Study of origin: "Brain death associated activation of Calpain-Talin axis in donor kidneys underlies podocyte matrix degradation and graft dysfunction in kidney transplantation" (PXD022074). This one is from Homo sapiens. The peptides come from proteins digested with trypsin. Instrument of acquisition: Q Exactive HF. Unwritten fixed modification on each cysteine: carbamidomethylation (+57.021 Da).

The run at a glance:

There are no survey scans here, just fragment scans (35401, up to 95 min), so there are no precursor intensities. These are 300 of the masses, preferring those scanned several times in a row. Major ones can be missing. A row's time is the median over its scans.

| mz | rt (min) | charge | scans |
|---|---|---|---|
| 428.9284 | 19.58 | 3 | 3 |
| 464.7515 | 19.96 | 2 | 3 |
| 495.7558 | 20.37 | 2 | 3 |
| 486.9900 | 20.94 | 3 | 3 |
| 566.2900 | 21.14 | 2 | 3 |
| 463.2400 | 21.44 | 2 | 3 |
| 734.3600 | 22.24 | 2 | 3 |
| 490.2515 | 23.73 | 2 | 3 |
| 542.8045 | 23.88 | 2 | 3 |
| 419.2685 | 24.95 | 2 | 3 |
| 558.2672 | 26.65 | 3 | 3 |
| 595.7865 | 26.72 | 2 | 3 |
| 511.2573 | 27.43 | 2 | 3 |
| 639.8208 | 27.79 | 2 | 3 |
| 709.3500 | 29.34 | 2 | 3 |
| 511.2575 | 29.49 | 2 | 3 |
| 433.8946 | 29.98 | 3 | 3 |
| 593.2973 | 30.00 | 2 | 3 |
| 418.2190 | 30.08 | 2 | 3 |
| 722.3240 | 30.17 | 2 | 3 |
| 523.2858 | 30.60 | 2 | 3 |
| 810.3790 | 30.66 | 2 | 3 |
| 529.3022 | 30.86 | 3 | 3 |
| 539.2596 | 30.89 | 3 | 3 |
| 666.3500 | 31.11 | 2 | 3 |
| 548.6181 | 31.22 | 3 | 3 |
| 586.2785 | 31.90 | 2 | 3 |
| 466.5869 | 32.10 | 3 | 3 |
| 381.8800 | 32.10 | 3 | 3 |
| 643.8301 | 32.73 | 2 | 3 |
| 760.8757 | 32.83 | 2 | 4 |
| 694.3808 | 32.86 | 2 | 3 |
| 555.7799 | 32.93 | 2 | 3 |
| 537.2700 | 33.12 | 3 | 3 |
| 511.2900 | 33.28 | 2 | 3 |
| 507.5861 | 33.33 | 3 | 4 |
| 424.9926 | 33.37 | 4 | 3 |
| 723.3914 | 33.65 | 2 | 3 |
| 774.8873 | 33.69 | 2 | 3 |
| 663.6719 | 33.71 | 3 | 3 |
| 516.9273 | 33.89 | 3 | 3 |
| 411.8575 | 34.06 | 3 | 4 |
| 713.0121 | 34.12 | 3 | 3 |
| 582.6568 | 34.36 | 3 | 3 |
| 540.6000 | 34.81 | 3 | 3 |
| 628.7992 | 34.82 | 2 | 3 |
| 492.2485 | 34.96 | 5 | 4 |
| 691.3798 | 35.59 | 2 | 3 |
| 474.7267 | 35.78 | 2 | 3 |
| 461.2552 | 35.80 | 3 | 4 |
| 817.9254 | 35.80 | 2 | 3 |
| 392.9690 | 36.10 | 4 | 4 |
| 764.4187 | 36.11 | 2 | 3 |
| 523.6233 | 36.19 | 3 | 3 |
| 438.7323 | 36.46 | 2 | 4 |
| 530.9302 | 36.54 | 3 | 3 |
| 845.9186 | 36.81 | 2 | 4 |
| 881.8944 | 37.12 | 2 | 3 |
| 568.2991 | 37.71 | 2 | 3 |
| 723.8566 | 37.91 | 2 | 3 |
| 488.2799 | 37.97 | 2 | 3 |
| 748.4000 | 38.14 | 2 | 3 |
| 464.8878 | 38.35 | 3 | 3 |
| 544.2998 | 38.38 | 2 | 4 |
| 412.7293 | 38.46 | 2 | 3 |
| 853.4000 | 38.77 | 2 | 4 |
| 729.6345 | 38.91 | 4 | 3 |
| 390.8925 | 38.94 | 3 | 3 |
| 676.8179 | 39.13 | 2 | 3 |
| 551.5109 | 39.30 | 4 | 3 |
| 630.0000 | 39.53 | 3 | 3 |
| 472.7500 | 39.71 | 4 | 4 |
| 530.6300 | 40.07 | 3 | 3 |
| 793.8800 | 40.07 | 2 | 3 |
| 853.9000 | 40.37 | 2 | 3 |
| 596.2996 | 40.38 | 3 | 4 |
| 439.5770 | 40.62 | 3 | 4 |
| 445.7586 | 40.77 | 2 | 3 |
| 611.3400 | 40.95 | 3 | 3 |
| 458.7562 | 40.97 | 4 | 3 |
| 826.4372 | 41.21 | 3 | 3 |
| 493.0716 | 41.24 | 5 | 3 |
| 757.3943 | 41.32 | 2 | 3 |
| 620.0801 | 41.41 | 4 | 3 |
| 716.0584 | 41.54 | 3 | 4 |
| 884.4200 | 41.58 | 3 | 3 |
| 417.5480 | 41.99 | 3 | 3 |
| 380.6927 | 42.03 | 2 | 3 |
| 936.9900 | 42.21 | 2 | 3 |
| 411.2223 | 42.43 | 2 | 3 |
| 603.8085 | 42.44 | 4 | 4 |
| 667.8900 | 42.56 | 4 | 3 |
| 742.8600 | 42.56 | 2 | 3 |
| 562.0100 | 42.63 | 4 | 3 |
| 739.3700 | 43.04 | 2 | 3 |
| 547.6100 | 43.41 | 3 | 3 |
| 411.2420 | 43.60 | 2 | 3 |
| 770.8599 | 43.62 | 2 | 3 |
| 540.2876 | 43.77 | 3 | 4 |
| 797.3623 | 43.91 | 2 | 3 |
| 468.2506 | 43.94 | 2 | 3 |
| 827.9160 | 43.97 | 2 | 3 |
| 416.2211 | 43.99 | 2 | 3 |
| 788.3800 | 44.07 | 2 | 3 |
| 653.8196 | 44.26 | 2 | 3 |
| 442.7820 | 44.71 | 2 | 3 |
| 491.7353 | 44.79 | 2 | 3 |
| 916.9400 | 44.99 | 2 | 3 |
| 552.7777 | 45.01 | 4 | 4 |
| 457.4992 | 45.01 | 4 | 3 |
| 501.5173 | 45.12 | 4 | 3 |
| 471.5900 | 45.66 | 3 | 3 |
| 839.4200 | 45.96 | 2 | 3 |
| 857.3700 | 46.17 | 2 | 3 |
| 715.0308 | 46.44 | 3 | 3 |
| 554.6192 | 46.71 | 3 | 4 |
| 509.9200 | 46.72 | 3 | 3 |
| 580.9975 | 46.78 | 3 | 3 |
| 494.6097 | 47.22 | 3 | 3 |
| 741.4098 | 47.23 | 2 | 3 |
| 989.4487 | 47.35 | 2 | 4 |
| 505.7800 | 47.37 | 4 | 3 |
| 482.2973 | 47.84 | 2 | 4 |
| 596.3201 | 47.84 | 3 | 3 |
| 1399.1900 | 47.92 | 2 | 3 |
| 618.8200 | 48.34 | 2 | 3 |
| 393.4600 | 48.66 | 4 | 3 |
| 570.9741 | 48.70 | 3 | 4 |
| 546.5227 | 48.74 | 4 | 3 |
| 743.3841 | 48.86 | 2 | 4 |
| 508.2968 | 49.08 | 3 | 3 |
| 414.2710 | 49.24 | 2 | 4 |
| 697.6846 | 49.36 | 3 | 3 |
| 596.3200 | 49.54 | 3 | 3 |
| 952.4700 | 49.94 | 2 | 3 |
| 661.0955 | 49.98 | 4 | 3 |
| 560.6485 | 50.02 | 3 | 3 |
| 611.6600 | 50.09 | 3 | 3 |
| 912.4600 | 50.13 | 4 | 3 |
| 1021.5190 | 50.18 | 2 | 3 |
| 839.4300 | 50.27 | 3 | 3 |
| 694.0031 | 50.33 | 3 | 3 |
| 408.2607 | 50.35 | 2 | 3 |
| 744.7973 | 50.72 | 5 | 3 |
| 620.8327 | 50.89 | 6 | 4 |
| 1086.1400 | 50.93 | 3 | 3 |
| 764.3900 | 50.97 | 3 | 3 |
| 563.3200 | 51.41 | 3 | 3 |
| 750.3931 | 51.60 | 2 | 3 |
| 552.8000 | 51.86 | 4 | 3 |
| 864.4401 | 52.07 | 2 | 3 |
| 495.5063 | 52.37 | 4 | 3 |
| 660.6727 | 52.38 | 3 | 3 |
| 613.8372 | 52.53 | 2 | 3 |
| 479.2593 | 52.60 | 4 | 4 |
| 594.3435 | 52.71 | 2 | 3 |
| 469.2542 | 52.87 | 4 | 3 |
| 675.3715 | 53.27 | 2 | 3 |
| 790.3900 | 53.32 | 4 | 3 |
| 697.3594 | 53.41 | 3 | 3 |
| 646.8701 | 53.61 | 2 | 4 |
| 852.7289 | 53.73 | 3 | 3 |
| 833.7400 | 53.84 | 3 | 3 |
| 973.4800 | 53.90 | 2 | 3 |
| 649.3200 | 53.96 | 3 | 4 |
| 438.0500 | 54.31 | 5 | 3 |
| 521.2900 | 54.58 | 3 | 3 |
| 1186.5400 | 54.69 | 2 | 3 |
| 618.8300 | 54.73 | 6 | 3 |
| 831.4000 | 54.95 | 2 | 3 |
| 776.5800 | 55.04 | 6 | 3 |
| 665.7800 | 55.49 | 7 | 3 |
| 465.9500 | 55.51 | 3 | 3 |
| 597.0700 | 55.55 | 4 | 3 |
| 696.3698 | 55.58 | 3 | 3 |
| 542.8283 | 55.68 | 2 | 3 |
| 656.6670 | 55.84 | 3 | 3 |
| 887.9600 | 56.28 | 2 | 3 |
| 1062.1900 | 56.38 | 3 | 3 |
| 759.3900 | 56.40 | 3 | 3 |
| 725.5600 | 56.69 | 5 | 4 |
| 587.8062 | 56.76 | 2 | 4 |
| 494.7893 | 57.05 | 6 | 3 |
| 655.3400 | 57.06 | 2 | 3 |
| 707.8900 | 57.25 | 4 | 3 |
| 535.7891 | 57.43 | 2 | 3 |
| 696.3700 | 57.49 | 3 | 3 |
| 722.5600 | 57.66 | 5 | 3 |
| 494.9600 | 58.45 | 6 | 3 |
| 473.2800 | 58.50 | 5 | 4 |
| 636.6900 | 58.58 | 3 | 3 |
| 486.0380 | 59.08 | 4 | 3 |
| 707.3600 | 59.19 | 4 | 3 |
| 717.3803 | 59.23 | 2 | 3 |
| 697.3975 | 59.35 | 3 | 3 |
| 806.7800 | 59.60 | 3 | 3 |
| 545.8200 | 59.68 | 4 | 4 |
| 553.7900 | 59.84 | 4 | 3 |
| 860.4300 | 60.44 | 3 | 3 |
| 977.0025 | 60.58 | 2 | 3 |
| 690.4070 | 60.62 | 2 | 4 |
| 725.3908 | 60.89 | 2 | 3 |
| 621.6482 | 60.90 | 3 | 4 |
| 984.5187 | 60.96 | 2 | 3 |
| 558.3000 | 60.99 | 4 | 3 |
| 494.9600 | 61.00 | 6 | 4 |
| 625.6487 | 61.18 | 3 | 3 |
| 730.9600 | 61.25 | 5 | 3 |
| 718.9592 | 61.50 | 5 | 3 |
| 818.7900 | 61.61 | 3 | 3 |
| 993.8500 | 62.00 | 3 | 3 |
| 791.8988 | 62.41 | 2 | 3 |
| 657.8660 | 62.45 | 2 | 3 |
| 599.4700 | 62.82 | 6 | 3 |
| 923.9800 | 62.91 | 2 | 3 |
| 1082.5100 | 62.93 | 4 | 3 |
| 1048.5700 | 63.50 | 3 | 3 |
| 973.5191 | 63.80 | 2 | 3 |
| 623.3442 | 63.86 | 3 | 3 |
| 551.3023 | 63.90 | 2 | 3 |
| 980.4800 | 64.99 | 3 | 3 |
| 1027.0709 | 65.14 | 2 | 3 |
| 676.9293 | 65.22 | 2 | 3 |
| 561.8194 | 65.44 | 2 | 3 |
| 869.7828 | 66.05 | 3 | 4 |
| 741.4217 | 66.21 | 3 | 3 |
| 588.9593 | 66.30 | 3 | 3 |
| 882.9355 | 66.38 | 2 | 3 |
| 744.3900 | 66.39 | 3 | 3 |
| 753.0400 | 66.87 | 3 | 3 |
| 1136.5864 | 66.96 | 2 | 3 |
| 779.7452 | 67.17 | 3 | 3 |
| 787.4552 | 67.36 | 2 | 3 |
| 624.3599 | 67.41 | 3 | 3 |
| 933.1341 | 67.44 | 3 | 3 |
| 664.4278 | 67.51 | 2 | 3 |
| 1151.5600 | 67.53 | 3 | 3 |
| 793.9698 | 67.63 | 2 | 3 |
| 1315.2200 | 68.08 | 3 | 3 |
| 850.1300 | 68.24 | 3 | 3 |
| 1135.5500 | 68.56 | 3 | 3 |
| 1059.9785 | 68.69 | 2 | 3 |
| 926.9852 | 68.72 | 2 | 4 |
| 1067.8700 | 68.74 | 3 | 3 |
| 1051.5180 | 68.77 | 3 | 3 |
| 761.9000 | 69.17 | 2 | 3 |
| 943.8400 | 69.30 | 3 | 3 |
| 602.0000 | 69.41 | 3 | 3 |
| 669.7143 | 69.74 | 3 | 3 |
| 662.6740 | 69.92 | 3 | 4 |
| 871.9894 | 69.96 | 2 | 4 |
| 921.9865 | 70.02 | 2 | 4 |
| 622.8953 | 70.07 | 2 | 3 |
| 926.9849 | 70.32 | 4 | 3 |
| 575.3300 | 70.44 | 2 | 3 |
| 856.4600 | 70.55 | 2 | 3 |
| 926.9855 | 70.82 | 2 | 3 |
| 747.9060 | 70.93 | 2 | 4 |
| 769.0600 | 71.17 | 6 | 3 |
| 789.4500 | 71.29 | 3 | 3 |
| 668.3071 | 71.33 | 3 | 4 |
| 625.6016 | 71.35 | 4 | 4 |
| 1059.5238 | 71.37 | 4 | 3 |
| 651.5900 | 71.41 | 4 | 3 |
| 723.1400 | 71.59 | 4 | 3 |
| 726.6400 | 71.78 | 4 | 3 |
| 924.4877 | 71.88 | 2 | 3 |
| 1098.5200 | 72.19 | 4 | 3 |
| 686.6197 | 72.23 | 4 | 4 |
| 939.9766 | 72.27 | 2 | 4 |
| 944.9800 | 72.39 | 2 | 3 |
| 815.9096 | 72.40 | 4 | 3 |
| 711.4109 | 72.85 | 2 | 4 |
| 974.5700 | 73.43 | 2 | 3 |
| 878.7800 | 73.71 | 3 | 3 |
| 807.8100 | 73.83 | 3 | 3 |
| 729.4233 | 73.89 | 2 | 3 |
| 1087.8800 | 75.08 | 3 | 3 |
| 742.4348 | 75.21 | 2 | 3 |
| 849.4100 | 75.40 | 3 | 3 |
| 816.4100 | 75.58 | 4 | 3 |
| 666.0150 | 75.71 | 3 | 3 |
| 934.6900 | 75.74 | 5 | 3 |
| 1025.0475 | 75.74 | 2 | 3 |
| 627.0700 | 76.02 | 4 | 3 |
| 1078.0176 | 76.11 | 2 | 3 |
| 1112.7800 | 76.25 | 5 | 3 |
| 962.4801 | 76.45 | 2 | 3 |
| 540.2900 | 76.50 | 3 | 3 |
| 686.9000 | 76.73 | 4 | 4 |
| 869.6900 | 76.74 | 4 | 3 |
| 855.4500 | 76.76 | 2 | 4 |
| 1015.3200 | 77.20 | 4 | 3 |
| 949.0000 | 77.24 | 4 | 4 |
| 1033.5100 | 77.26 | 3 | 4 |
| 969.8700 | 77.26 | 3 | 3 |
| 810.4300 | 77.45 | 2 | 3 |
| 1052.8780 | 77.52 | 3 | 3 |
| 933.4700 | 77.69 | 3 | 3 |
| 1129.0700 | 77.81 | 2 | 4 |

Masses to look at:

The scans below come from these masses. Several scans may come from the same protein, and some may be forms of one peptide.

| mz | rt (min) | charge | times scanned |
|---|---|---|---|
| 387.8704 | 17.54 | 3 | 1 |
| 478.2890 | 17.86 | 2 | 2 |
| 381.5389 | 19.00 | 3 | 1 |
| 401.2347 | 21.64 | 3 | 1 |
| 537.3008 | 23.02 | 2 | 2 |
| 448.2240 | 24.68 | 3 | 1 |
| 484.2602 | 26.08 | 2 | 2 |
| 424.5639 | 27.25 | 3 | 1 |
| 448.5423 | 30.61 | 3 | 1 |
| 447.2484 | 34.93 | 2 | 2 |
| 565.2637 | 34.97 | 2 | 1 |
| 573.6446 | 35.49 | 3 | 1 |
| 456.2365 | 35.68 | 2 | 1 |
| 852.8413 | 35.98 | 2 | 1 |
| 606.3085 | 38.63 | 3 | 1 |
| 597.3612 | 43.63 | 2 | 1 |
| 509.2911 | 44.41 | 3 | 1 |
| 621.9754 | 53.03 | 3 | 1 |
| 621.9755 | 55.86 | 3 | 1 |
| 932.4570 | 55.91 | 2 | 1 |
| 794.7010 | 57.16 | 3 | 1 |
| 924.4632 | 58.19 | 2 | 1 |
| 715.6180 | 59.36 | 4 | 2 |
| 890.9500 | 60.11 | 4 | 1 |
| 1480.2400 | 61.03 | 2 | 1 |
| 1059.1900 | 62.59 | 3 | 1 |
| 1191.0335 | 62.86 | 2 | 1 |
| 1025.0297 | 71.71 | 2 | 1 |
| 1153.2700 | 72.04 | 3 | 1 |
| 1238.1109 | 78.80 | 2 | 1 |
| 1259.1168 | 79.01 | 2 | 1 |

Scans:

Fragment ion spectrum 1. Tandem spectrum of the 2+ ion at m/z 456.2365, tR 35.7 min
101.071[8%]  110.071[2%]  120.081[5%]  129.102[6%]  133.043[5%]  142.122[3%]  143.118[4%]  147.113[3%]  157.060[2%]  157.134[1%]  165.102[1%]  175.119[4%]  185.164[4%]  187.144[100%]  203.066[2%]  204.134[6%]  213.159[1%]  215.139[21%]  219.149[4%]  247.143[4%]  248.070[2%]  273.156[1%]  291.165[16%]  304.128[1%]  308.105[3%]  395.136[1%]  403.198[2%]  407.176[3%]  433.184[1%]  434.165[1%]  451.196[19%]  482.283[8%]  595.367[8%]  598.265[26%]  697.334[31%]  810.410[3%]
Peak identities:
y1: 147.113
y2: 204.134
y3: 291.165
y4: 451.196
y5: 598.265
y6: 697.334
y7: 810.410
b2: 215.139
y1-H2O: 129.102
y3-H2O: 273.156
y4-H2O: 433.184
y4-NH3: 434.165
a2: 187.144
int. LV-CO: 185.164
int. LV: 213.159
int. VF-CO: 219.149
int. VF: 247.143
int. CS: 248.070
int. FC: 308.105
int. FCS: 395.136
int. VFC: 407.176
imm F: 120.081
imm C(cam): 133.043
Assignment: TLVFCSGK (prob. 0.99)
Source protein: 2-oxoadipate dehydrogenase complex component E1 (DHTKD1, Q96HY7)

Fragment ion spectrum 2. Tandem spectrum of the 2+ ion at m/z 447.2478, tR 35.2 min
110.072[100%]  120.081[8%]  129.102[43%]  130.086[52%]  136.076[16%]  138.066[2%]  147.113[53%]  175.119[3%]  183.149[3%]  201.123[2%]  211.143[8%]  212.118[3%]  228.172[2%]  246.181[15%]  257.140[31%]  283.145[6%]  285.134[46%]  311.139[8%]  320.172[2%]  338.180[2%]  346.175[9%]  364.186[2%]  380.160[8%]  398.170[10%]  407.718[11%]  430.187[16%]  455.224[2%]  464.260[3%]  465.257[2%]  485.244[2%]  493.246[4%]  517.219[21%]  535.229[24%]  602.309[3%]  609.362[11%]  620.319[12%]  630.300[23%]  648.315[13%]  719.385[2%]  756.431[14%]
Peak identities:
y1: 147.113
y2: 246.181
y5: 609.362
y6: 756.431
b2: 285.134
b4: 535.229
b5: 648.315
y1-H2O: 129.102
y1-NH3: 130.086
y2-H2O: 228.172
b3-H2O: 430.187
b4-H2O: 517.219
b5-H2O: 630.300
a2: 257.140
a5: 620.319
int. SL: 201.123
int. FY-CO: 283.145
int. FY: 311.139
int. YSL-H2O: 346.175
int. YSL: 364.186
int. FYS-H2O: 380.160
int. FYS: 398.170
imm H: 110.072
imm F: 120.081
imm Y: 136.076
Assignment: HFYSLVK (prob. 0.98)
Source protein: 2-oxoadipate dehydrogenase complex component E1 (DHTKD1, Q96HY7)

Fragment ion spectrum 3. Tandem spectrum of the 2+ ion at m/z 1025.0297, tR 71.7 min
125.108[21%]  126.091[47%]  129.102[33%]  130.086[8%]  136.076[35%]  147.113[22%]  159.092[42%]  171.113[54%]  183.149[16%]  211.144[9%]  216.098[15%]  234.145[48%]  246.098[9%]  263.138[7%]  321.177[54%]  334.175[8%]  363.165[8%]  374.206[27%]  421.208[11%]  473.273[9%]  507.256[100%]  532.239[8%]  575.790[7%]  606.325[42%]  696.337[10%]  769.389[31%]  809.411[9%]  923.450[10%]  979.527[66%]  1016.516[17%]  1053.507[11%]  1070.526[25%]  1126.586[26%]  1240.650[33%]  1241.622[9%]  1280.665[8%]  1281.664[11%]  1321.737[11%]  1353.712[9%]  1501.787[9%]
Peak identities: no assignments
Assignment: unidentified

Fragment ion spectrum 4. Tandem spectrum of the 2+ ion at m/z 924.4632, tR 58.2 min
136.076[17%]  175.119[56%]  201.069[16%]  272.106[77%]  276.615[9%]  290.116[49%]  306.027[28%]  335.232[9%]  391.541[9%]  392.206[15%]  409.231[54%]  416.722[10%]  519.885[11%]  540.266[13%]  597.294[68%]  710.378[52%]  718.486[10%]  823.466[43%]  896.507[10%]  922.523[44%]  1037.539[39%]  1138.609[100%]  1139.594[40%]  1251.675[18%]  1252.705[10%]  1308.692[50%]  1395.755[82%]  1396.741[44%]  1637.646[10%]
Peak identities:
y1: 175.119
y3: 409.231
y4: 540.266
y5: 597.294
y6: 710.378
y7: 823.466
y8: 922.523
y9: 1037.539
y10: 1138.609
y11: 1251.675
y12: 1308.692
y13: 1395.755
b3: 290.116
y3-NH3: 392.206
b2-H2O: 201.069
b3-H2O: 272.106
imm Y: 136.076
Assignment: MSAYSGITDVIIGMPHR (prob. 0.99)
Source protein: 2-oxoadipate dehydrogenase complex component E1 (DHTKD1, Q96HY7)

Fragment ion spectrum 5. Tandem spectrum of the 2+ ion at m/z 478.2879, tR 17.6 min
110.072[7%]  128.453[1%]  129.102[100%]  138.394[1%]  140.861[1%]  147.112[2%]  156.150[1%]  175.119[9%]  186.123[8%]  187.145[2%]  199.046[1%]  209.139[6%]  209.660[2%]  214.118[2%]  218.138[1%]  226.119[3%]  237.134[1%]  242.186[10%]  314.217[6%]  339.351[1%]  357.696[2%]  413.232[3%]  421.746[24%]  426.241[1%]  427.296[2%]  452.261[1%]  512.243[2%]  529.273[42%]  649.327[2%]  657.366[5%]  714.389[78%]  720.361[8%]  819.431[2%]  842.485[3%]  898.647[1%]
Peak identities:
y1: 175.119
y4: 529.273
y5: 657.366
y6: 714.389
y6²⁺: 357.696
y7: 842.485
y7²⁺: 421.746
b2: 242.186
y4-NH3: 512.243
y7-NH3²⁺: 413.232
int. KG: 186.123
int. PQ: 226.119
int. KGK: 314.217
Assignment: LKGKPQER (prob. 0.99)
Source protein: Protein Niban 2 (NIBAN2, Q96TA1)

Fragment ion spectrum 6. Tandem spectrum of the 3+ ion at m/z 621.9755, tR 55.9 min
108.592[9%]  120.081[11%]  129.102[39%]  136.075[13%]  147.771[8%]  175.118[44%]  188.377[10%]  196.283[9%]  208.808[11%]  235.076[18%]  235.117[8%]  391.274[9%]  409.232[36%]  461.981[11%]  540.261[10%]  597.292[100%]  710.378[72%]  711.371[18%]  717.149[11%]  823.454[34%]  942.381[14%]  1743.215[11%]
Relative to scan 4, this peptide measures about 15.99 Da heavier. Recurring here: that scan's y1, y3, y4, y5, y6 and y7.
Peak identities:
y1: 175.118
y3: 409.232
y4: 540.261
y5: 597.292
y6: 710.378
y7: 823.454
b2: 235.076
b9: 942.381
int. PH: 235.117
imm Y: 136.075
Assignment: M[Oxidation]SAYSGITDVIIGMPHR (prob. 0.99)
Source protein: 2-oxoadipate dehydrogenase complex component E1 (DHTKD1, Q96HY7)

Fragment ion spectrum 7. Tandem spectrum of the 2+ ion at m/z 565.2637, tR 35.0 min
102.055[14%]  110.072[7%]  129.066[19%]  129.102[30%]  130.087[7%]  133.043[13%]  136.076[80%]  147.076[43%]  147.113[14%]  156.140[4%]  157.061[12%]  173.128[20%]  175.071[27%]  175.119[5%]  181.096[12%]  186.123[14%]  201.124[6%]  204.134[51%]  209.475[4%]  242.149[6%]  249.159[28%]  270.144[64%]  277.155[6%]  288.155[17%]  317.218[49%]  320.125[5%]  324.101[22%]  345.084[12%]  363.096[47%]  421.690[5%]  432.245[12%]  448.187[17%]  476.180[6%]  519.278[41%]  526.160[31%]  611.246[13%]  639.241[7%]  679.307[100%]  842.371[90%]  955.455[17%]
Peak identities:
y1: 147.113
y2: 204.134
y3: 317.218
y4: 432.245
y5: 519.278
y6: 679.307
y7: 842.371
y7²⁺: 421.690
y8: 955.455
b2: 175.071
b3: 288.155
b5: 611.246
y1-H2O: 129.102
y1-NH3: 130.087
y2-H2O: 186.123
b2-H2O: 157.061
b3-H2O: 270.144
a2: 147.076
int. SL-CO: 173.128
int. SL: 201.124
int. LY-CO: 249.159
int. LY: 277.155
int. YC: 324.101
int. CSD-H2O: 345.084
int. CSD: 363.096
int. CSDI: 476.180
int. YCSD: 526.160
imm C(cam): 133.043
imm Y: 136.076
Assignment: SSLYCSDIGK (prob. 0.99)
Source protein: 2-oxoadipate dehydrogenase complex component E1 (DHTKD1, Q96HY7)

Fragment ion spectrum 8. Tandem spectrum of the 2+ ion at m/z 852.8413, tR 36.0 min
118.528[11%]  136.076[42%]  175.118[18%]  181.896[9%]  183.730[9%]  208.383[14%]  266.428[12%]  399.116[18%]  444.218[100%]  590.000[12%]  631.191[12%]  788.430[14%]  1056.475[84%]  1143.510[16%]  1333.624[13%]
Peak identities:
y1: 175.118
y4: 444.218
y10: 1056.475
y11: 1143.510
b4: 399.116
b6-H2O: 631.191
imm Y: 136.076
Assignment: [Gln->pyro-Glu]-QDGDYSPDNSAQPGDR (prob. 0.90)
Source protein: 2-oxoadipate dehydrogenase complex component E1 (DHTKD1, Q96HY7)

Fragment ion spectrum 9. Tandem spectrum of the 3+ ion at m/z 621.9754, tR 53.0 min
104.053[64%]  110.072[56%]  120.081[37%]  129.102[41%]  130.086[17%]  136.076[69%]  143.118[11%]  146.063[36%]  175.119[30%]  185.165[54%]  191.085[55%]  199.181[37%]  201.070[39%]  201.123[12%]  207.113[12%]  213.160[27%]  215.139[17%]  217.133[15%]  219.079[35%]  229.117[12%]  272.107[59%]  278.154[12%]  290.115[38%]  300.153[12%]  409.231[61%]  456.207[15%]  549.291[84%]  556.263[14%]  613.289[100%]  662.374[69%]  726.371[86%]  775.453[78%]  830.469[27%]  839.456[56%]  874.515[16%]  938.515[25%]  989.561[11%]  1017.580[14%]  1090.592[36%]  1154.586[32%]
Against scan 4, this peptide measures about 15.99 Da heavier. Recurring here: that scan's b3, y1 and y3. Moved by the same mass: that scan's y4 to 556.263, y5 to 613.289, y6 to 726.371, y7 to 839.456, y8 to 938.515.
Peak identities:
y1: 175.119
y3: 409.231
y4: 556.263
y5: 613.289
y6: 726.371
y7: 839.456
y8: 938.515
y10: 1154.586
b2: 219.079
b3: 290.115
y5-CH4SO: 549.291
y6-CH4SO: 662.374
y7-CH4SO: 775.453
y10-CH4SO: 1090.592
b2-H2O: 201.070
b3-H2O: 272.107
a2: 191.085
int. VI-CO: 185.165
int. VI: 213.160
int. IT: 215.139
imm M: 104.053
imm H: 110.072
imm Y: 136.076
Assignment: MSAYSGITDVIIGM[Oxidation]PHR (prob. 0.99)
Source protein: 2-oxoadipate dehydrogenase complex component E1 (DHTKD1, Q96HY7)

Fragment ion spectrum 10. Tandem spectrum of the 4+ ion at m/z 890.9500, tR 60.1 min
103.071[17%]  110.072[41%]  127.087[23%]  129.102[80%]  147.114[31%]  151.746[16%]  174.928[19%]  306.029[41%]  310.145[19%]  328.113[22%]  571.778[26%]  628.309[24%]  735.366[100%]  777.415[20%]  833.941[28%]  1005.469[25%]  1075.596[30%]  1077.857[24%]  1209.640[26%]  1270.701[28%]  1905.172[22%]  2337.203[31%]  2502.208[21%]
Peak identities:
y1: 147.114
b9: 1005.469
b10²⁺: 571.778
b11²⁺: 628.309
b15²⁺: 777.415
b16²⁺: 833.941
y1-H2O: 129.102
imm H: 110.072
Assignment: KSIPDTYAEHLIAGGLMTQEEVSEIKSSYYAK via the M+2 peak (prob. 0.55); or other (prob. 0.45)
Source protein: 2-oxoadipate dehydrogenase complex component E1 (DHTKD1, Q96HY7), if the peptide is right

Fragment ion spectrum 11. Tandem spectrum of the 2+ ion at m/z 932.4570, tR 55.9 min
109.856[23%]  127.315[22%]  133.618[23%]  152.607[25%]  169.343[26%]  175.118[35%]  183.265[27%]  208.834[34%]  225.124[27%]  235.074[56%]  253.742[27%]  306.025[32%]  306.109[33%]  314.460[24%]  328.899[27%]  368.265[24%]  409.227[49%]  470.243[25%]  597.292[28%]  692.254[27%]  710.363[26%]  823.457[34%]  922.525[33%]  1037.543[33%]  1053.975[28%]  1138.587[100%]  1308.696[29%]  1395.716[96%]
The same neutral mass as scan 6, at another charge and at about the same time. Recurring here: scan 6's b2, y1, y3, y5, y6 and y7.
Peak identities:
y1: 175.118
y3: 409.227
y5: 597.292
y6: 710.363
y7: 823.457
y8: 922.525
y9: 1037.543
y10: 1138.587
y12: 1308.696
y13: 1395.716
b2: 235.074
b3: 306.109
Assignment: M[Oxidation]SAYSGITDVIIGMPHR (prob. 0.99)
Source protein: 2-oxoadipate dehydrogenase complex component E1 (DHTKD1, Q96HY7)

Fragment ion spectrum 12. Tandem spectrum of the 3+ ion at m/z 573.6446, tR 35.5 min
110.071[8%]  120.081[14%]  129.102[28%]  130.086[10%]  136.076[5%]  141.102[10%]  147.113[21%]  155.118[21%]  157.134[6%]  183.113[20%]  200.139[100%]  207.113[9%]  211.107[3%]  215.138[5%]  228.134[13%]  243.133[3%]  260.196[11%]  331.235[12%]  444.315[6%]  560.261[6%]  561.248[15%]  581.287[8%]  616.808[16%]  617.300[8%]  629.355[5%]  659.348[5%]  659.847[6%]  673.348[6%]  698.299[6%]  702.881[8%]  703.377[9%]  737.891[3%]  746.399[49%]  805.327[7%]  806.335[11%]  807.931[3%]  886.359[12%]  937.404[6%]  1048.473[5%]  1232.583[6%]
Peak identities:
y1: 147.113
y2: 260.196
y3: 331.235
y4: 444.315
y11²⁺: 629.355
y12²⁺: 702.881
y13²⁺: 746.399
b2: 228.134
y1-H2O: 129.102
y1-NH3: 130.086
y13-NH3²⁺: 737.891
b2-NH3: 211.107
a2: 200.139
imm F: 120.081
y12²⁺ isotope: 703.377
Assignment: NISFGRDQDNKIAIK (prob. 0.99)
Source protein: Catenin delta-1 (CTNND1, O60716)

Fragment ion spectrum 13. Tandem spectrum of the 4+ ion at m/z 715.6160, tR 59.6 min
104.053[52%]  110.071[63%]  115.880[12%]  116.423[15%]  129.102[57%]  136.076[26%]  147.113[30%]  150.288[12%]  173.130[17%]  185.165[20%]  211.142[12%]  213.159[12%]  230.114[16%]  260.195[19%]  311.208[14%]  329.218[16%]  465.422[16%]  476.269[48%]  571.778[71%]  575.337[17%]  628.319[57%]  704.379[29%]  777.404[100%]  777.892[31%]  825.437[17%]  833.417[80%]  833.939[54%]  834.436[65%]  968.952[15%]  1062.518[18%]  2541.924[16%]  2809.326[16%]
Peak identities:
y1: 147.113
y2: 260.195
y4: 476.269
y5: 575.337
y6: 704.379
y7: 833.417
y9: 1062.518
b3: 329.218
b10²⁺: 571.778
b11²⁺: 628.319
b15²⁺: 777.404
b16²⁺: 833.939
y1-H2O: 129.102
b3-H2O: 311.208
b16-NH3²⁺: 825.437
int. IP: 211.142
int. TQ: 230.114
imm M: 104.053
imm H: 110.071
imm Y: 136.076
b16²⁺ isotope: 834.436
Assignment: KSIPDTYAEHLIAGGLMTQEEVSEIK (prob. 0.90)
Source protein: 2-oxoadipate dehydrogenase complex component E1 (DHTKD1, Q96HY7)

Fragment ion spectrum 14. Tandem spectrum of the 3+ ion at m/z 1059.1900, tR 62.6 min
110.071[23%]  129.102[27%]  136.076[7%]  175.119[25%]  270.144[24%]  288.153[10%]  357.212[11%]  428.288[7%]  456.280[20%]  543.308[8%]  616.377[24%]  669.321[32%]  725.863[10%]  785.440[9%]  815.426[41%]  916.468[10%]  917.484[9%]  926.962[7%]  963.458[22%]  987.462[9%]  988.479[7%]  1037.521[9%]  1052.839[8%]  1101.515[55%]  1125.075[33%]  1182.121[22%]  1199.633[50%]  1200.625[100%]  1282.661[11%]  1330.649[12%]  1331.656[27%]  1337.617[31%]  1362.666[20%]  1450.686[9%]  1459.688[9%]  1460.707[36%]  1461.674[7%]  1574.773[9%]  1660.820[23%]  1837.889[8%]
Peak identities:
y1: 175.119
y7: 815.426
y9: 987.462
y10: 1101.515
y12: 1337.617
y12²⁺: 669.321
y13²⁺: 725.863
y21²⁺: 1125.075
y24²⁺: 1282.661
y25²⁺: 1362.666
b3: 288.153
b17: 1837.889
b19²⁺: 1037.521
b3-H2O: 270.144
p-H2O³⁺: 1052.839
imm H: 110.071
imm Y: 136.076
Assignment: SSLYCSDIGKLVGCAIIHVNGDSPEEVVR via the M+1 peak (prob. 0.90)
Source protein: 2-oxoadipate dehydrogenase complex component E1 (DHTKD1, Q96HY7)

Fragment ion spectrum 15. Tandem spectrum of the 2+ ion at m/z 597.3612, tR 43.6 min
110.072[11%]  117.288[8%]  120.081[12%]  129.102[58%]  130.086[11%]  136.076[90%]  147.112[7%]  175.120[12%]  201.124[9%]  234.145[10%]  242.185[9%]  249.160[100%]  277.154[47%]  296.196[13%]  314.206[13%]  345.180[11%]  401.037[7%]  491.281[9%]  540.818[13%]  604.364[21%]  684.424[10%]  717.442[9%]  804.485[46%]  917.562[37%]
Peak identities:
y1: 147.112
y2: 234.145
y4: 491.281
y5: 604.364
y6: 717.442
y7: 804.485
y8: 917.562
y9²⁺: 540.818
b2: 277.154
y1-H2O: 129.102
y1-NH3: 130.086
y3-H2O: 345.180
a2: 249.160
int. IS: 201.124
int. LK: 242.185
int. ISL-H2O: 296.196
int. ISL: 314.206
imm Y: 136.076
Assignment: IYISLLKESK (prob. 0.99)
Source protein: Catenin delta-1 (CTNND1, O60716)

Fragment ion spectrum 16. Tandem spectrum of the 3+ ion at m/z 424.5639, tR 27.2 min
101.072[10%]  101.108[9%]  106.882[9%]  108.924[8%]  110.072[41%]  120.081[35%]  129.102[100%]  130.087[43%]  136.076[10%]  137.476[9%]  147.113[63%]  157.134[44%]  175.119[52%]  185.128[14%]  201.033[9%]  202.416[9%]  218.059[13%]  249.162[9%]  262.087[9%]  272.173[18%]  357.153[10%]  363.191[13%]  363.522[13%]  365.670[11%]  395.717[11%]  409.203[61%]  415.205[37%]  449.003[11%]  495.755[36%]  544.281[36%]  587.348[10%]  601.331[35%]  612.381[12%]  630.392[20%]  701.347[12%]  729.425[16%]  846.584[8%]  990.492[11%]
Peak identities:
y1: 175.119
y2: 272.173
y5: 601.331
y6: 729.425
y8²⁺: 495.755
y9²⁺: 544.281
y9³⁺: 363.191
b2: 185.128
a2: 157.134
imm K: 101.108
y9³⁺ isotope: 363.522
Assignment: LAPTCKSELPR (prob. 0.99)
Source protein: Protein Niban 2 (NIBAN2, Q96TA1)

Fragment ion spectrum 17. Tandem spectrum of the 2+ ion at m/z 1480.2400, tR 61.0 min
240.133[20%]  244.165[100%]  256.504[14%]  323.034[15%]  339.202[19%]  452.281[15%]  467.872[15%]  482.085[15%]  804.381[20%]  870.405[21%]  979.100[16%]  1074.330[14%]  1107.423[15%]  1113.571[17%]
Peak identities:
y2: 244.165
y8: 804.381
y11: 1113.571
b5: 452.281
int. PAA: 240.133
int. PAAV: 339.202
Assignment: LPAAVSTLQEMAP[Oxidation]GTTFNPVIGDSSVDPK via the M+1 peak (prob. 0.35); or LPAAVSTLQEM[Oxidation]APGTTFNPVIGDSSVDPK via the M+1 peak (prob. 0.20); or other (prob. 0.45)
These differ only in where the modification sits.
Source protein: 2-oxoadipate dehydrogenase complex component E1 (DHTKD1, Q96HY7), if the peptide is right

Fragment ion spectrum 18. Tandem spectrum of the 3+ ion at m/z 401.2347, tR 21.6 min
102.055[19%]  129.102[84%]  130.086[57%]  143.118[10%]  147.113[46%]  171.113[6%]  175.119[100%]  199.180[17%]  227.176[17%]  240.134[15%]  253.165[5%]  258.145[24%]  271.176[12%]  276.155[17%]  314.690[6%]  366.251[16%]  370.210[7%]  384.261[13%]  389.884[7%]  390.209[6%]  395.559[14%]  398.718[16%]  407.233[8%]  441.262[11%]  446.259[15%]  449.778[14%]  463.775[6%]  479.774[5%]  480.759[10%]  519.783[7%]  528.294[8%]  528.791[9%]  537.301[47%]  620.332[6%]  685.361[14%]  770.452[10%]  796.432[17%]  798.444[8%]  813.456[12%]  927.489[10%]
Peak identities:
y1: 147.113
y2: 276.155
y4: 446.259
y8²⁺: 480.759
y9²⁺: 537.301
b5²⁺: 314.690
b7: 813.456
b7²⁺: 407.233
b8²⁺: 463.775
b9²⁺: 528.294
y1-H2O: 129.102
y1-NH3: 130.086
y2-H2O: 258.145
y9-NH3²⁺: 528.791
b6-NH3²⁺: 370.210
b7-NH3: 796.432
b7-NH3²⁺: 398.718
b9-NH3²⁺: 519.783
p-NH3³⁺: 395.559
int. GI-CO: 143.118
int. GI: 171.113
imm E: 102.055
Assignment: KLRETQGIEK (prob. 0.99)
Source protein: Catenin delta-1 (CTNND1, O60716)

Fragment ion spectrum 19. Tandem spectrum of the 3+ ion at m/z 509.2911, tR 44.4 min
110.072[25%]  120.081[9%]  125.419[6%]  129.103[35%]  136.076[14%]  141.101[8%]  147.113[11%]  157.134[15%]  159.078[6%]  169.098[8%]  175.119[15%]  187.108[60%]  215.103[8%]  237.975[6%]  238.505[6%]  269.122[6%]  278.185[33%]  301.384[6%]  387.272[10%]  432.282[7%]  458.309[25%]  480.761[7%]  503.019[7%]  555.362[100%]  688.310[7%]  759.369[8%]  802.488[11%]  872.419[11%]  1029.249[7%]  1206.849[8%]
Peak identities:
y1: 175.119
y3: 387.272
y4: 458.309
y5: 555.362
y5²⁺: 278.185
a2: 157.134
int. PA-CO: 141.101
int. PA: 169.098
Assignment: IAIKNCDGVPALVR (prob. 0.90)
Source protein: Catenin delta-1 (CTNND1, O60716)

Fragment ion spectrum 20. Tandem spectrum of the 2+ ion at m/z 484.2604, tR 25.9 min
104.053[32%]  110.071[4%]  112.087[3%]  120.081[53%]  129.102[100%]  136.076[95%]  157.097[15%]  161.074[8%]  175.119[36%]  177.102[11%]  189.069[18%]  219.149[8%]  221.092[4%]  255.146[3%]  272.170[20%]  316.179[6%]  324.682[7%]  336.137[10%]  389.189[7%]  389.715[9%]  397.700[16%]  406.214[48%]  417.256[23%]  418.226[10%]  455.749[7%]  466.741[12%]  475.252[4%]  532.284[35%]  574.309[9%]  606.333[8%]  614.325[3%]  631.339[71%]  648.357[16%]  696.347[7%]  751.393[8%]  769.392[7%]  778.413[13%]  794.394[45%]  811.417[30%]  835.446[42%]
Peak identities:
y1: 175.119
y2: 272.170
y5: 648.357
y5²⁺: 324.682
y6: 811.417
y6²⁺: 406.214
y7²⁺: 455.749
b2: 157.097
b6: 696.347
y2-NH3: 255.146
y4-NH3: 574.309
y6-NH3: 794.394
y6-NH3²⁺: 397.700
a2: 129.102
p-H2O²⁺: 475.252
int. YG: 221.092
imm R-NH3: 112.087
imm Y: 136.076
Assignment: GVYGYRPR (prob. 0.99)
Source protein: 2-oxoadipate dehydrogenase complex component E1 (DHTKD1, Q96HY7)

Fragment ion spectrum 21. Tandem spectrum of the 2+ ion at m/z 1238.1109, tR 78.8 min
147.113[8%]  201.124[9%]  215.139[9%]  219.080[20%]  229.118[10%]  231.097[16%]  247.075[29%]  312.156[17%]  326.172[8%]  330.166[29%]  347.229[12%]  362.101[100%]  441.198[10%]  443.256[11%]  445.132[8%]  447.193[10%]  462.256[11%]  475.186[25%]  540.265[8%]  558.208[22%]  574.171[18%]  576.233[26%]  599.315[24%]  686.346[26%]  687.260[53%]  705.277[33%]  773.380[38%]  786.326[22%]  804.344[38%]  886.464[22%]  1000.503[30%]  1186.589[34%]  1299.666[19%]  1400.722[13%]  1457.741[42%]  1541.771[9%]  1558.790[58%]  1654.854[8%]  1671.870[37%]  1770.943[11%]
Peak identities:
y1: 147.113
y3: 347.229
y4: 462.256
y5: 599.315
y6: 686.346
y7: 773.380
y8: 886.464
y9: 1000.503
y10: 1186.589
y11: 1299.666
y12: 1400.722
y13: 1457.741
y14: 1558.790
y15: 1671.870
y16: 1770.943
b2: 247.075
b3: 362.101
b4: 475.186
b5: 576.233
b6: 705.277
b7: 804.344
y14-NH3: 1541.771
y15-NH3: 1654.854
b6-H2O: 687.260
a2: 219.080
a4: 447.193
int. LS: 201.124
int. LT: 215.139
int. DL: 229.118
int. TE: 231.097
int. DLT-H2O: 312.156
int. DLT: 330.166
Assignment: DMDLTEVITGTLWNLSSHDSIK (prob. 0.99)
Source protein: Catenin delta-1 (CTNND1, O60716)

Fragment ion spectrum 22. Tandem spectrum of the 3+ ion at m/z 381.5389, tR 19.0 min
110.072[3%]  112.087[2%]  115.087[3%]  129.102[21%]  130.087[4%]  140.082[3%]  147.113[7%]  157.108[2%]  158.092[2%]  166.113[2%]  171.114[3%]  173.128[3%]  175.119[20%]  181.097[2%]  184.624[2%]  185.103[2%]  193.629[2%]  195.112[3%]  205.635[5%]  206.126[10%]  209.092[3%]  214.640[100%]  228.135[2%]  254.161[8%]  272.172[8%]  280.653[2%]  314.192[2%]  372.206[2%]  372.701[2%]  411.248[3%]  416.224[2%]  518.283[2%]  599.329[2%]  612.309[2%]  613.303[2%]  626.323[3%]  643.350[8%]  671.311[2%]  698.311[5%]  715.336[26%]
Peak identities:
y1: 175.119
y2²⁺: 166.113
y3²⁺: 214.640
b3²⁺: 158.092
b4: 416.224
b7: 715.336
y1-H2O: 157.108
y2-NH3: 314.192
y3-NH3: 411.248
y3-NH3²⁺: 206.126
y5-NH3: 613.303
b7-NH3: 698.311
int. PR: 254.161
imm R-NH3: 112.087
Assignment: RTGTPSDPRR (prob. 0.99)
Source protein: Catenin delta-1 (CTNND1, O60716)

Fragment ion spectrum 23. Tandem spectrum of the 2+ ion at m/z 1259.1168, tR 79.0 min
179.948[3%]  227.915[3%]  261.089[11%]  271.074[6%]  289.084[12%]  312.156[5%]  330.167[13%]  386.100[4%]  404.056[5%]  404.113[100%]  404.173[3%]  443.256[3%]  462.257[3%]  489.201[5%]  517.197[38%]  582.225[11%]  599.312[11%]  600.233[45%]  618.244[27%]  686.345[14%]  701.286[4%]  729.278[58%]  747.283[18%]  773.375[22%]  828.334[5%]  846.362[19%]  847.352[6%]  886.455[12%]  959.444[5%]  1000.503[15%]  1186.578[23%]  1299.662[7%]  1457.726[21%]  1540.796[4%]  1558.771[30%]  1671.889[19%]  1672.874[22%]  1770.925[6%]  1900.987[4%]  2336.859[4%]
Compared with scan 21, this peptide measures about 42.01 Da heavier. Shared peaks include scan 21's y8, y9, y10, y11, y13, y14, y15 and y16. Shifted by that mass: that scan's b2 to 289.084, b3 to 404.113, b4 to 517.197, b5 to 618.244, b6 to 747.283.
Peak identities:
y4: 462.257
y5: 599.312
y6: 686.345
y7: 773.375
y8: 886.455
y9: 1000.503
y10: 1186.578
y11: 1299.662
y13: 1457.726
y14: 1558.771
y15: 1671.889
y16: 1770.925
b2: 289.084
b3: 404.113
b4: 517.197
b5: 618.244
b6: 747.283
b7: 846.362
b8: 959.444
y14-H2O: 1540.796
b2-H2O: 271.074
b3-H2O: 386.100
b5-H2O: 600.233
b6-H2O: 729.278
b7-H2O: 828.334
a2: 261.089
a4: 489.201
int. DLT-H2O: 312.156
int. DLT: 330.167
Assignment: [Delta:H(2)C(2)]-DM[Oxidation]DLTEVITGTLWNLSSHDSIK (prob. 0.90)
Source protein: Catenin delta-1 (CTNND1, O60716)

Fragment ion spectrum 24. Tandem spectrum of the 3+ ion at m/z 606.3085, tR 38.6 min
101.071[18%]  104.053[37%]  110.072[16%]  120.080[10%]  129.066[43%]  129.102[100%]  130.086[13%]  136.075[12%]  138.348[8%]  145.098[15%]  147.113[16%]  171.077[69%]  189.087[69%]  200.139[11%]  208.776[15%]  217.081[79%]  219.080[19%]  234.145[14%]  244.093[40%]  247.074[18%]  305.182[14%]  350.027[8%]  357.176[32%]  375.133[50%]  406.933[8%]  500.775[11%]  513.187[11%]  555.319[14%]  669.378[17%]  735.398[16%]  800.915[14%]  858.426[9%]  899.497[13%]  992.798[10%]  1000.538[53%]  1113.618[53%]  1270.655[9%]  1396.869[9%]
Peak identities:
y1: 147.113
y2: 234.145
y3: 305.182
y5: 555.319
y8: 899.497
y9: 1000.538
y9²⁺: 500.775
y10: 1113.618
y13²⁺: 735.398
y14²⁺: 800.915
y15²⁺: 858.426
b2: 217.081
y1-H2O: 129.102
y1-NH3: 130.086
y12-NH3²⁺: 669.378
a2: 189.087
int. DM-CO: 219.080
int. DQ: 244.093
int. DM: 247.074
int. DQI: 357.176
int. MDQ: 375.133
imm Q: 101.071
imm M: 104.053
imm H: 110.072
Assignment: TDMDQIITSKEHLASK (prob. 0.99)
Source protein: Protein Niban 2 (NIBAN2, Q96TA1)

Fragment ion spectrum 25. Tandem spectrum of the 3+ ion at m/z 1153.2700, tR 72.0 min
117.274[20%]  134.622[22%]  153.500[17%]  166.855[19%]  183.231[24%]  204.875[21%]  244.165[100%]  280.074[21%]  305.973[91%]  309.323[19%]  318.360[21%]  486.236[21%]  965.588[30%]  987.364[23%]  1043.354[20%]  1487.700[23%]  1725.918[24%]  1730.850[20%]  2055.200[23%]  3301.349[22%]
Peak identities:
y2: 244.165
y17: 1730.850
b9: 965.588
b16: 1725.918
Assignment: MLLRLPAAVSTLQEMAPGTTFNPVIGDSSVDPK via the M+2 peak (prob. 0.55); or other (prob. 0.45)
Source protein: 2-oxoadipate dehydrogenase complex component E1 (DHTKD1, Q96HY7), if the peptide is right

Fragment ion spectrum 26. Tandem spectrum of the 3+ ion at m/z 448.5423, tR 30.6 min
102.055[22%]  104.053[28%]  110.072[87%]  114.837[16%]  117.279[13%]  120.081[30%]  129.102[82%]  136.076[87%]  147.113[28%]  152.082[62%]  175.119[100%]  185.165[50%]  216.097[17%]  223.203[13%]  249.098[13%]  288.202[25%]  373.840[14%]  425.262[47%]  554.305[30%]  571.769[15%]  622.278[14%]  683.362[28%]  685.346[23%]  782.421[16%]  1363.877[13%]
Peak identities: no assignments
Assignment: no confident match

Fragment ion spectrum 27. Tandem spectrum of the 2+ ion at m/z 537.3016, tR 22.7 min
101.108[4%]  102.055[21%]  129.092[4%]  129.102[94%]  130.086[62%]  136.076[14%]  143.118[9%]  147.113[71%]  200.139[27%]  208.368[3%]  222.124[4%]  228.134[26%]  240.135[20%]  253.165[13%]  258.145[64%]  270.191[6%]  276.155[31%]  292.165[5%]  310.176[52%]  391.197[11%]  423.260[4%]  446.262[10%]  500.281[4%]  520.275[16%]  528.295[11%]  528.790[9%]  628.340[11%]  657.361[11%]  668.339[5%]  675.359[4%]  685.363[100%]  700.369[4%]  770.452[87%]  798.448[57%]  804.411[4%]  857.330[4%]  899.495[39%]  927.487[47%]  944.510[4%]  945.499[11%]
Against scan 18, this peptide measures about 128.09 Da lighter. Shared peaks include scan 18's y1, y2 and y4. Moved by the same mass: scan 18's b7 to 685.363 (b6 here).
Peak identities:
y1: 147.113
y2: 276.155
y4: 446.262
y6: 675.359
y7: 804.411
b2: 270.191
b4: 500.281
b5: 628.340
b6: 685.363
b7: 798.448
b8: 927.487
y1-H2O: 129.102
y1-NH3: 130.086
y2-H2O: 258.145
y6-H2O: 657.361
b2-NH3: 253.165
b6-NH3: 668.339
a7: 770.452
a8: 899.495
p-H2O²⁺: 528.295
p-NH3²⁺: 528.790
imm K: 101.108
imm E: 102.055
Assignment: LRETQGIEK (prob. 0.99)
Source protein: Catenin delta-1 (CTNND1, O60716)

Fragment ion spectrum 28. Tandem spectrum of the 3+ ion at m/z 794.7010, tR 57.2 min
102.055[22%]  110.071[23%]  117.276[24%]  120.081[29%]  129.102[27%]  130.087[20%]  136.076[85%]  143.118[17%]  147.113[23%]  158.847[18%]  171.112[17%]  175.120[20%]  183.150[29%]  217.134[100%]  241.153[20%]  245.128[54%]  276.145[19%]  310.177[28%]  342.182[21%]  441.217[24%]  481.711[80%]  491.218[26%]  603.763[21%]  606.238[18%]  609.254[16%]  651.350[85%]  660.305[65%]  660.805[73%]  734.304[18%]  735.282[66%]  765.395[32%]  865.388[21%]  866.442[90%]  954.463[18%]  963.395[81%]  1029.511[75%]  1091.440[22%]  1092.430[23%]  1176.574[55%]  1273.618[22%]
Peak identities:
y1: 147.113
y2: 310.177
y3: 441.217
y5: 651.350
y6: 765.395
y7: 866.442
y8: 1029.511
y9: 1176.574
y10: 1273.618
b7: 865.388
b10²⁺: 603.763
y1-H2O: 129.102
y1-NH3: 130.087
b4-H2O: 491.218
b5-NH3: 606.238
b6-H2O: 734.304
b6-NH3: 735.282
b8-NH3: 963.395
b8-H2O²⁺: 481.711
b9-H2O: 1091.440
b9-NH3: 1092.430
int. PF-CO: 217.134
int. PF: 245.128
int. PIM: 342.182
imm E: 102.055
imm H: 110.071
imm F: 120.081
imm Y: 136.076
Assignment: QWGHNELDEPFYTNPIMYK (prob. 0.99)
Source protein: 2-oxoadipate dehydrogenase complex component E1 (DHTKD1, Q96HY7)

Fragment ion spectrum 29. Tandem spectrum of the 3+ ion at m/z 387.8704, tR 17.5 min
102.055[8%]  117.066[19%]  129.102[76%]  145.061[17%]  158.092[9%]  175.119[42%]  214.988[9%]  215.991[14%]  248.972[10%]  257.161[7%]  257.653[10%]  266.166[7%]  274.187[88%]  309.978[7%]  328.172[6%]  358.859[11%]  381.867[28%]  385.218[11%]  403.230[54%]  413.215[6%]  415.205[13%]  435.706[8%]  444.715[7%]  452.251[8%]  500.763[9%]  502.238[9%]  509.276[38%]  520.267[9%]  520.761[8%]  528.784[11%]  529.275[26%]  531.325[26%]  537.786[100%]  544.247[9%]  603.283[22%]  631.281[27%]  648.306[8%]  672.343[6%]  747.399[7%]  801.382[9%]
Peak identities:
y1: 175.119
y2: 274.187
y3: 403.230
y4: 531.325
y4²⁺: 266.166
y6: 747.399
y7²⁺: 452.251
y8²⁺: 509.276
y9²⁺: 537.786
y9³⁺: 358.859
b2: 145.061
b4: 415.205
b5: 502.238
b6: 631.281
b8²⁺: 444.715
y1-NH3: 158.092
y2-NH3: 257.161
y3-H2O: 385.218
y4-NH3²⁺: 257.653
y8-NH3²⁺: 500.763
y9-H2O²⁺: 528.784
y9-NH3²⁺: 529.275
b8-H2O²⁺: 435.706
a2: 117.066
a6: 603.283
p-H2O³⁺: 381.867
int. GNR: 328.172
imm E: 102.055
Assignment: SGNRSEKEVR (prob. 0.99)
Source protein: Catenin delta-1 (CTNND1, O60716)

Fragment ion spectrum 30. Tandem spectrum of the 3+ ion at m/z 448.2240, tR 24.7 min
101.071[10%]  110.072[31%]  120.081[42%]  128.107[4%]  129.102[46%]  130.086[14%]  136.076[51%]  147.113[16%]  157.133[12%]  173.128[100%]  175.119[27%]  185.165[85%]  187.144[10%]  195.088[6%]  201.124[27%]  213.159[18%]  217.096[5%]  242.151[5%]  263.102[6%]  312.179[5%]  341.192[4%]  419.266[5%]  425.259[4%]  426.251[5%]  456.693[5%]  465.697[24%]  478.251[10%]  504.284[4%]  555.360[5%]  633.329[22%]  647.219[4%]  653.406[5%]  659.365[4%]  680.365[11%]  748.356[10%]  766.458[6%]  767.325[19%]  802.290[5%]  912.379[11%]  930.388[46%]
Peak identities:
y1: 147.113
y3: 341.192
y4: 478.251
y6: 767.325
y7: 930.388
y7²⁺: 465.697
b2: 213.159
y1-H2O: 129.102
y1-NH3: 130.086
y7-H2O: 912.379
y7-H2O²⁺: 456.693
a2: 185.165
int. VT-CO: 173.128
int. HG: 195.088
int. VT: 201.124
imm H: 110.072
imm Y: 136.076
Assignment: LVTVYCEHGHK (prob. 0.99)
Source protein: 2-oxoadipate dehydrogenase complex component E1 (DHTKD1, Q96HY7)

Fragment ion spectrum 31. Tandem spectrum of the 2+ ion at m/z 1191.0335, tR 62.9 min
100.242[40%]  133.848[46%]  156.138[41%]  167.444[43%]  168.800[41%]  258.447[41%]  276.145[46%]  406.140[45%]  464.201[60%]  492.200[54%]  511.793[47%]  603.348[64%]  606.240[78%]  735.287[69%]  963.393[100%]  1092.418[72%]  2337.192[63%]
Peak identities:
b4: 492.200
b5: 606.240
b6: 735.287
b8: 963.393
b9: 1092.418
y5-CH4SO: 603.348
a4: 464.201
Assignment: [Gln->pyro-Glu]-QWGHNELDEPFYTNPIM[Oxidation]YK (prob. 0.90)
Source protein: 2-oxoadipate dehydrogenase complex component E1 (DHTKD1, Q96HY7)

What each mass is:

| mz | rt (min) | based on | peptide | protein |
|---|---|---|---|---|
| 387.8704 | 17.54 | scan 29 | SGNRSEKEVR | CTNND1 |
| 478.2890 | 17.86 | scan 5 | LKGKPQER | NIBAN2 |
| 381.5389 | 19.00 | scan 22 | RTGTPSDPRR | CTNND1 |
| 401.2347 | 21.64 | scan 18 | KLRETQGIEK | CTNND1 |
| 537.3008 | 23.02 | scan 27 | LRETQGIEK | CTNND1 |
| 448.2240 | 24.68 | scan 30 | LVTVYCEHGHK | DHTKD1 |
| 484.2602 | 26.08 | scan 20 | GVYGYRPR | DHTKD1 |
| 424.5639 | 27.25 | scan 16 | LAPTCKSELPR | NIBAN2 |
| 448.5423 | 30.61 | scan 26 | unknown | - |
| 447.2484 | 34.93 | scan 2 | HFYSLVK | DHTKD1 |
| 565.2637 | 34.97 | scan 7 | SSLYCSDIGK | DHTKD1 |
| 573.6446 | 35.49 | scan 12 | NISFGRDQDNKIAIK | CTNND1 |
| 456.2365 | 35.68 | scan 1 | TLVFCSGK | DHTKD1 |
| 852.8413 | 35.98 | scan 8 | [Gln->pyro-Glu]-QDGDYSPDNSAQPGDR | DHTKD1 |
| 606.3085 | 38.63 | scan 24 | TDMDQIITSKEHLASK | NIBAN2 |
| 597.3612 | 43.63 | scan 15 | IYISLLKESK | CTNND1 |
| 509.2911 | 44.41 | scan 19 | IAIKNCDGVPALVR | CTNND1 |
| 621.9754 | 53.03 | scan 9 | MSAYSGITDVIIGM[Oxidation]PHR | DHTKD1 |
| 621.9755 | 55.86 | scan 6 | M[Oxidation]SAYSGITDVIIGMPHR | DHTKD1 |
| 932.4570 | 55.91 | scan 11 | M[Oxidation]SAYSGITDVIIGMPHR | DHTKD1 |
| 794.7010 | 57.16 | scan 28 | QWGHNELDEPFYTNPIMYK | DHTKD1 |
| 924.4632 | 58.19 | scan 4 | MSAYSGITDVIIGMPHR | DHTKD1 |
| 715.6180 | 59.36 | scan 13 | KSIPDTYAEHLIAGGLMTQEEVSEIK | DHTKD1 |
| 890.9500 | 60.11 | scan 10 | KSIPDTYAEHLIAGGLMTQEEVSEIKSSYYAK via the M+2 peak (uncertain) | DHTKD1, if the peptide is right |
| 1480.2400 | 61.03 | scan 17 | LPAAVSTLQEMAP[Oxidation]GTTFNPVIGDSSVDPK via the M+1 peak (only a guess) | DHTKD1, if the peptide is right |
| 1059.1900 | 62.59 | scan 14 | SSLYCSDIGKLVGCAIIHVNGDSPEEVVR via the M+1 peak | DHTKD1 |
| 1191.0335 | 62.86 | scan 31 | [Gln->pyro-Glu]-QWGHNELDEPFYTNPIM[Oxidation]YK | DHTKD1 |
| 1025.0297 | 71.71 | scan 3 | unknown | - |
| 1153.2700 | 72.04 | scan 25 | MLLRLPAAVSTLQEMAPGTTFNPVIGDSSVDPK via the M+2 peak (uncertain) | DHTKD1, if the peptide is right |
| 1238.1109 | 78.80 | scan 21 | DMDLTEVITGTLWNLSSHDSIK | CTNND1 |
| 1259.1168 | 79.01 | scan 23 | [Delta:H(2)C(2)]-DM[Oxidation]DLTEVITGTLWNLSSHDSIK | CTNND1 |

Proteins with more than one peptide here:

- Scans 1, 2, 4, 6, 7, 8, 9, 11, 13, 14, 20, 28, 30 and 31: 10 peptides of 2-oxoadipate dehydrogenase complex component E1 (DHTKD1, Q96HY7). These scans cover residues 29-36, 59-69, 208-224, 309-324, 379-407, 432-450, 456-481 and 804-818 of its 919 residues. Scans 10, 17 and 25 may belong here too.
- Scans 5, 16 and 24: 3 peptides of Protein Niban 2 (NIBAN2, Q96TA1). These scans cover residues 257-264, 307-322 and 508-518 of its 746 residues.
- Scans 12, 15, 18, 19, 21, 22, 23, 27 and 29: 8 peptides of Catenin delta-1 (CTNND1, O60716). These scans cover residues 307-316, 434-458, 465-486, 667-676, 795-804 and 811-820 of its 968 residues.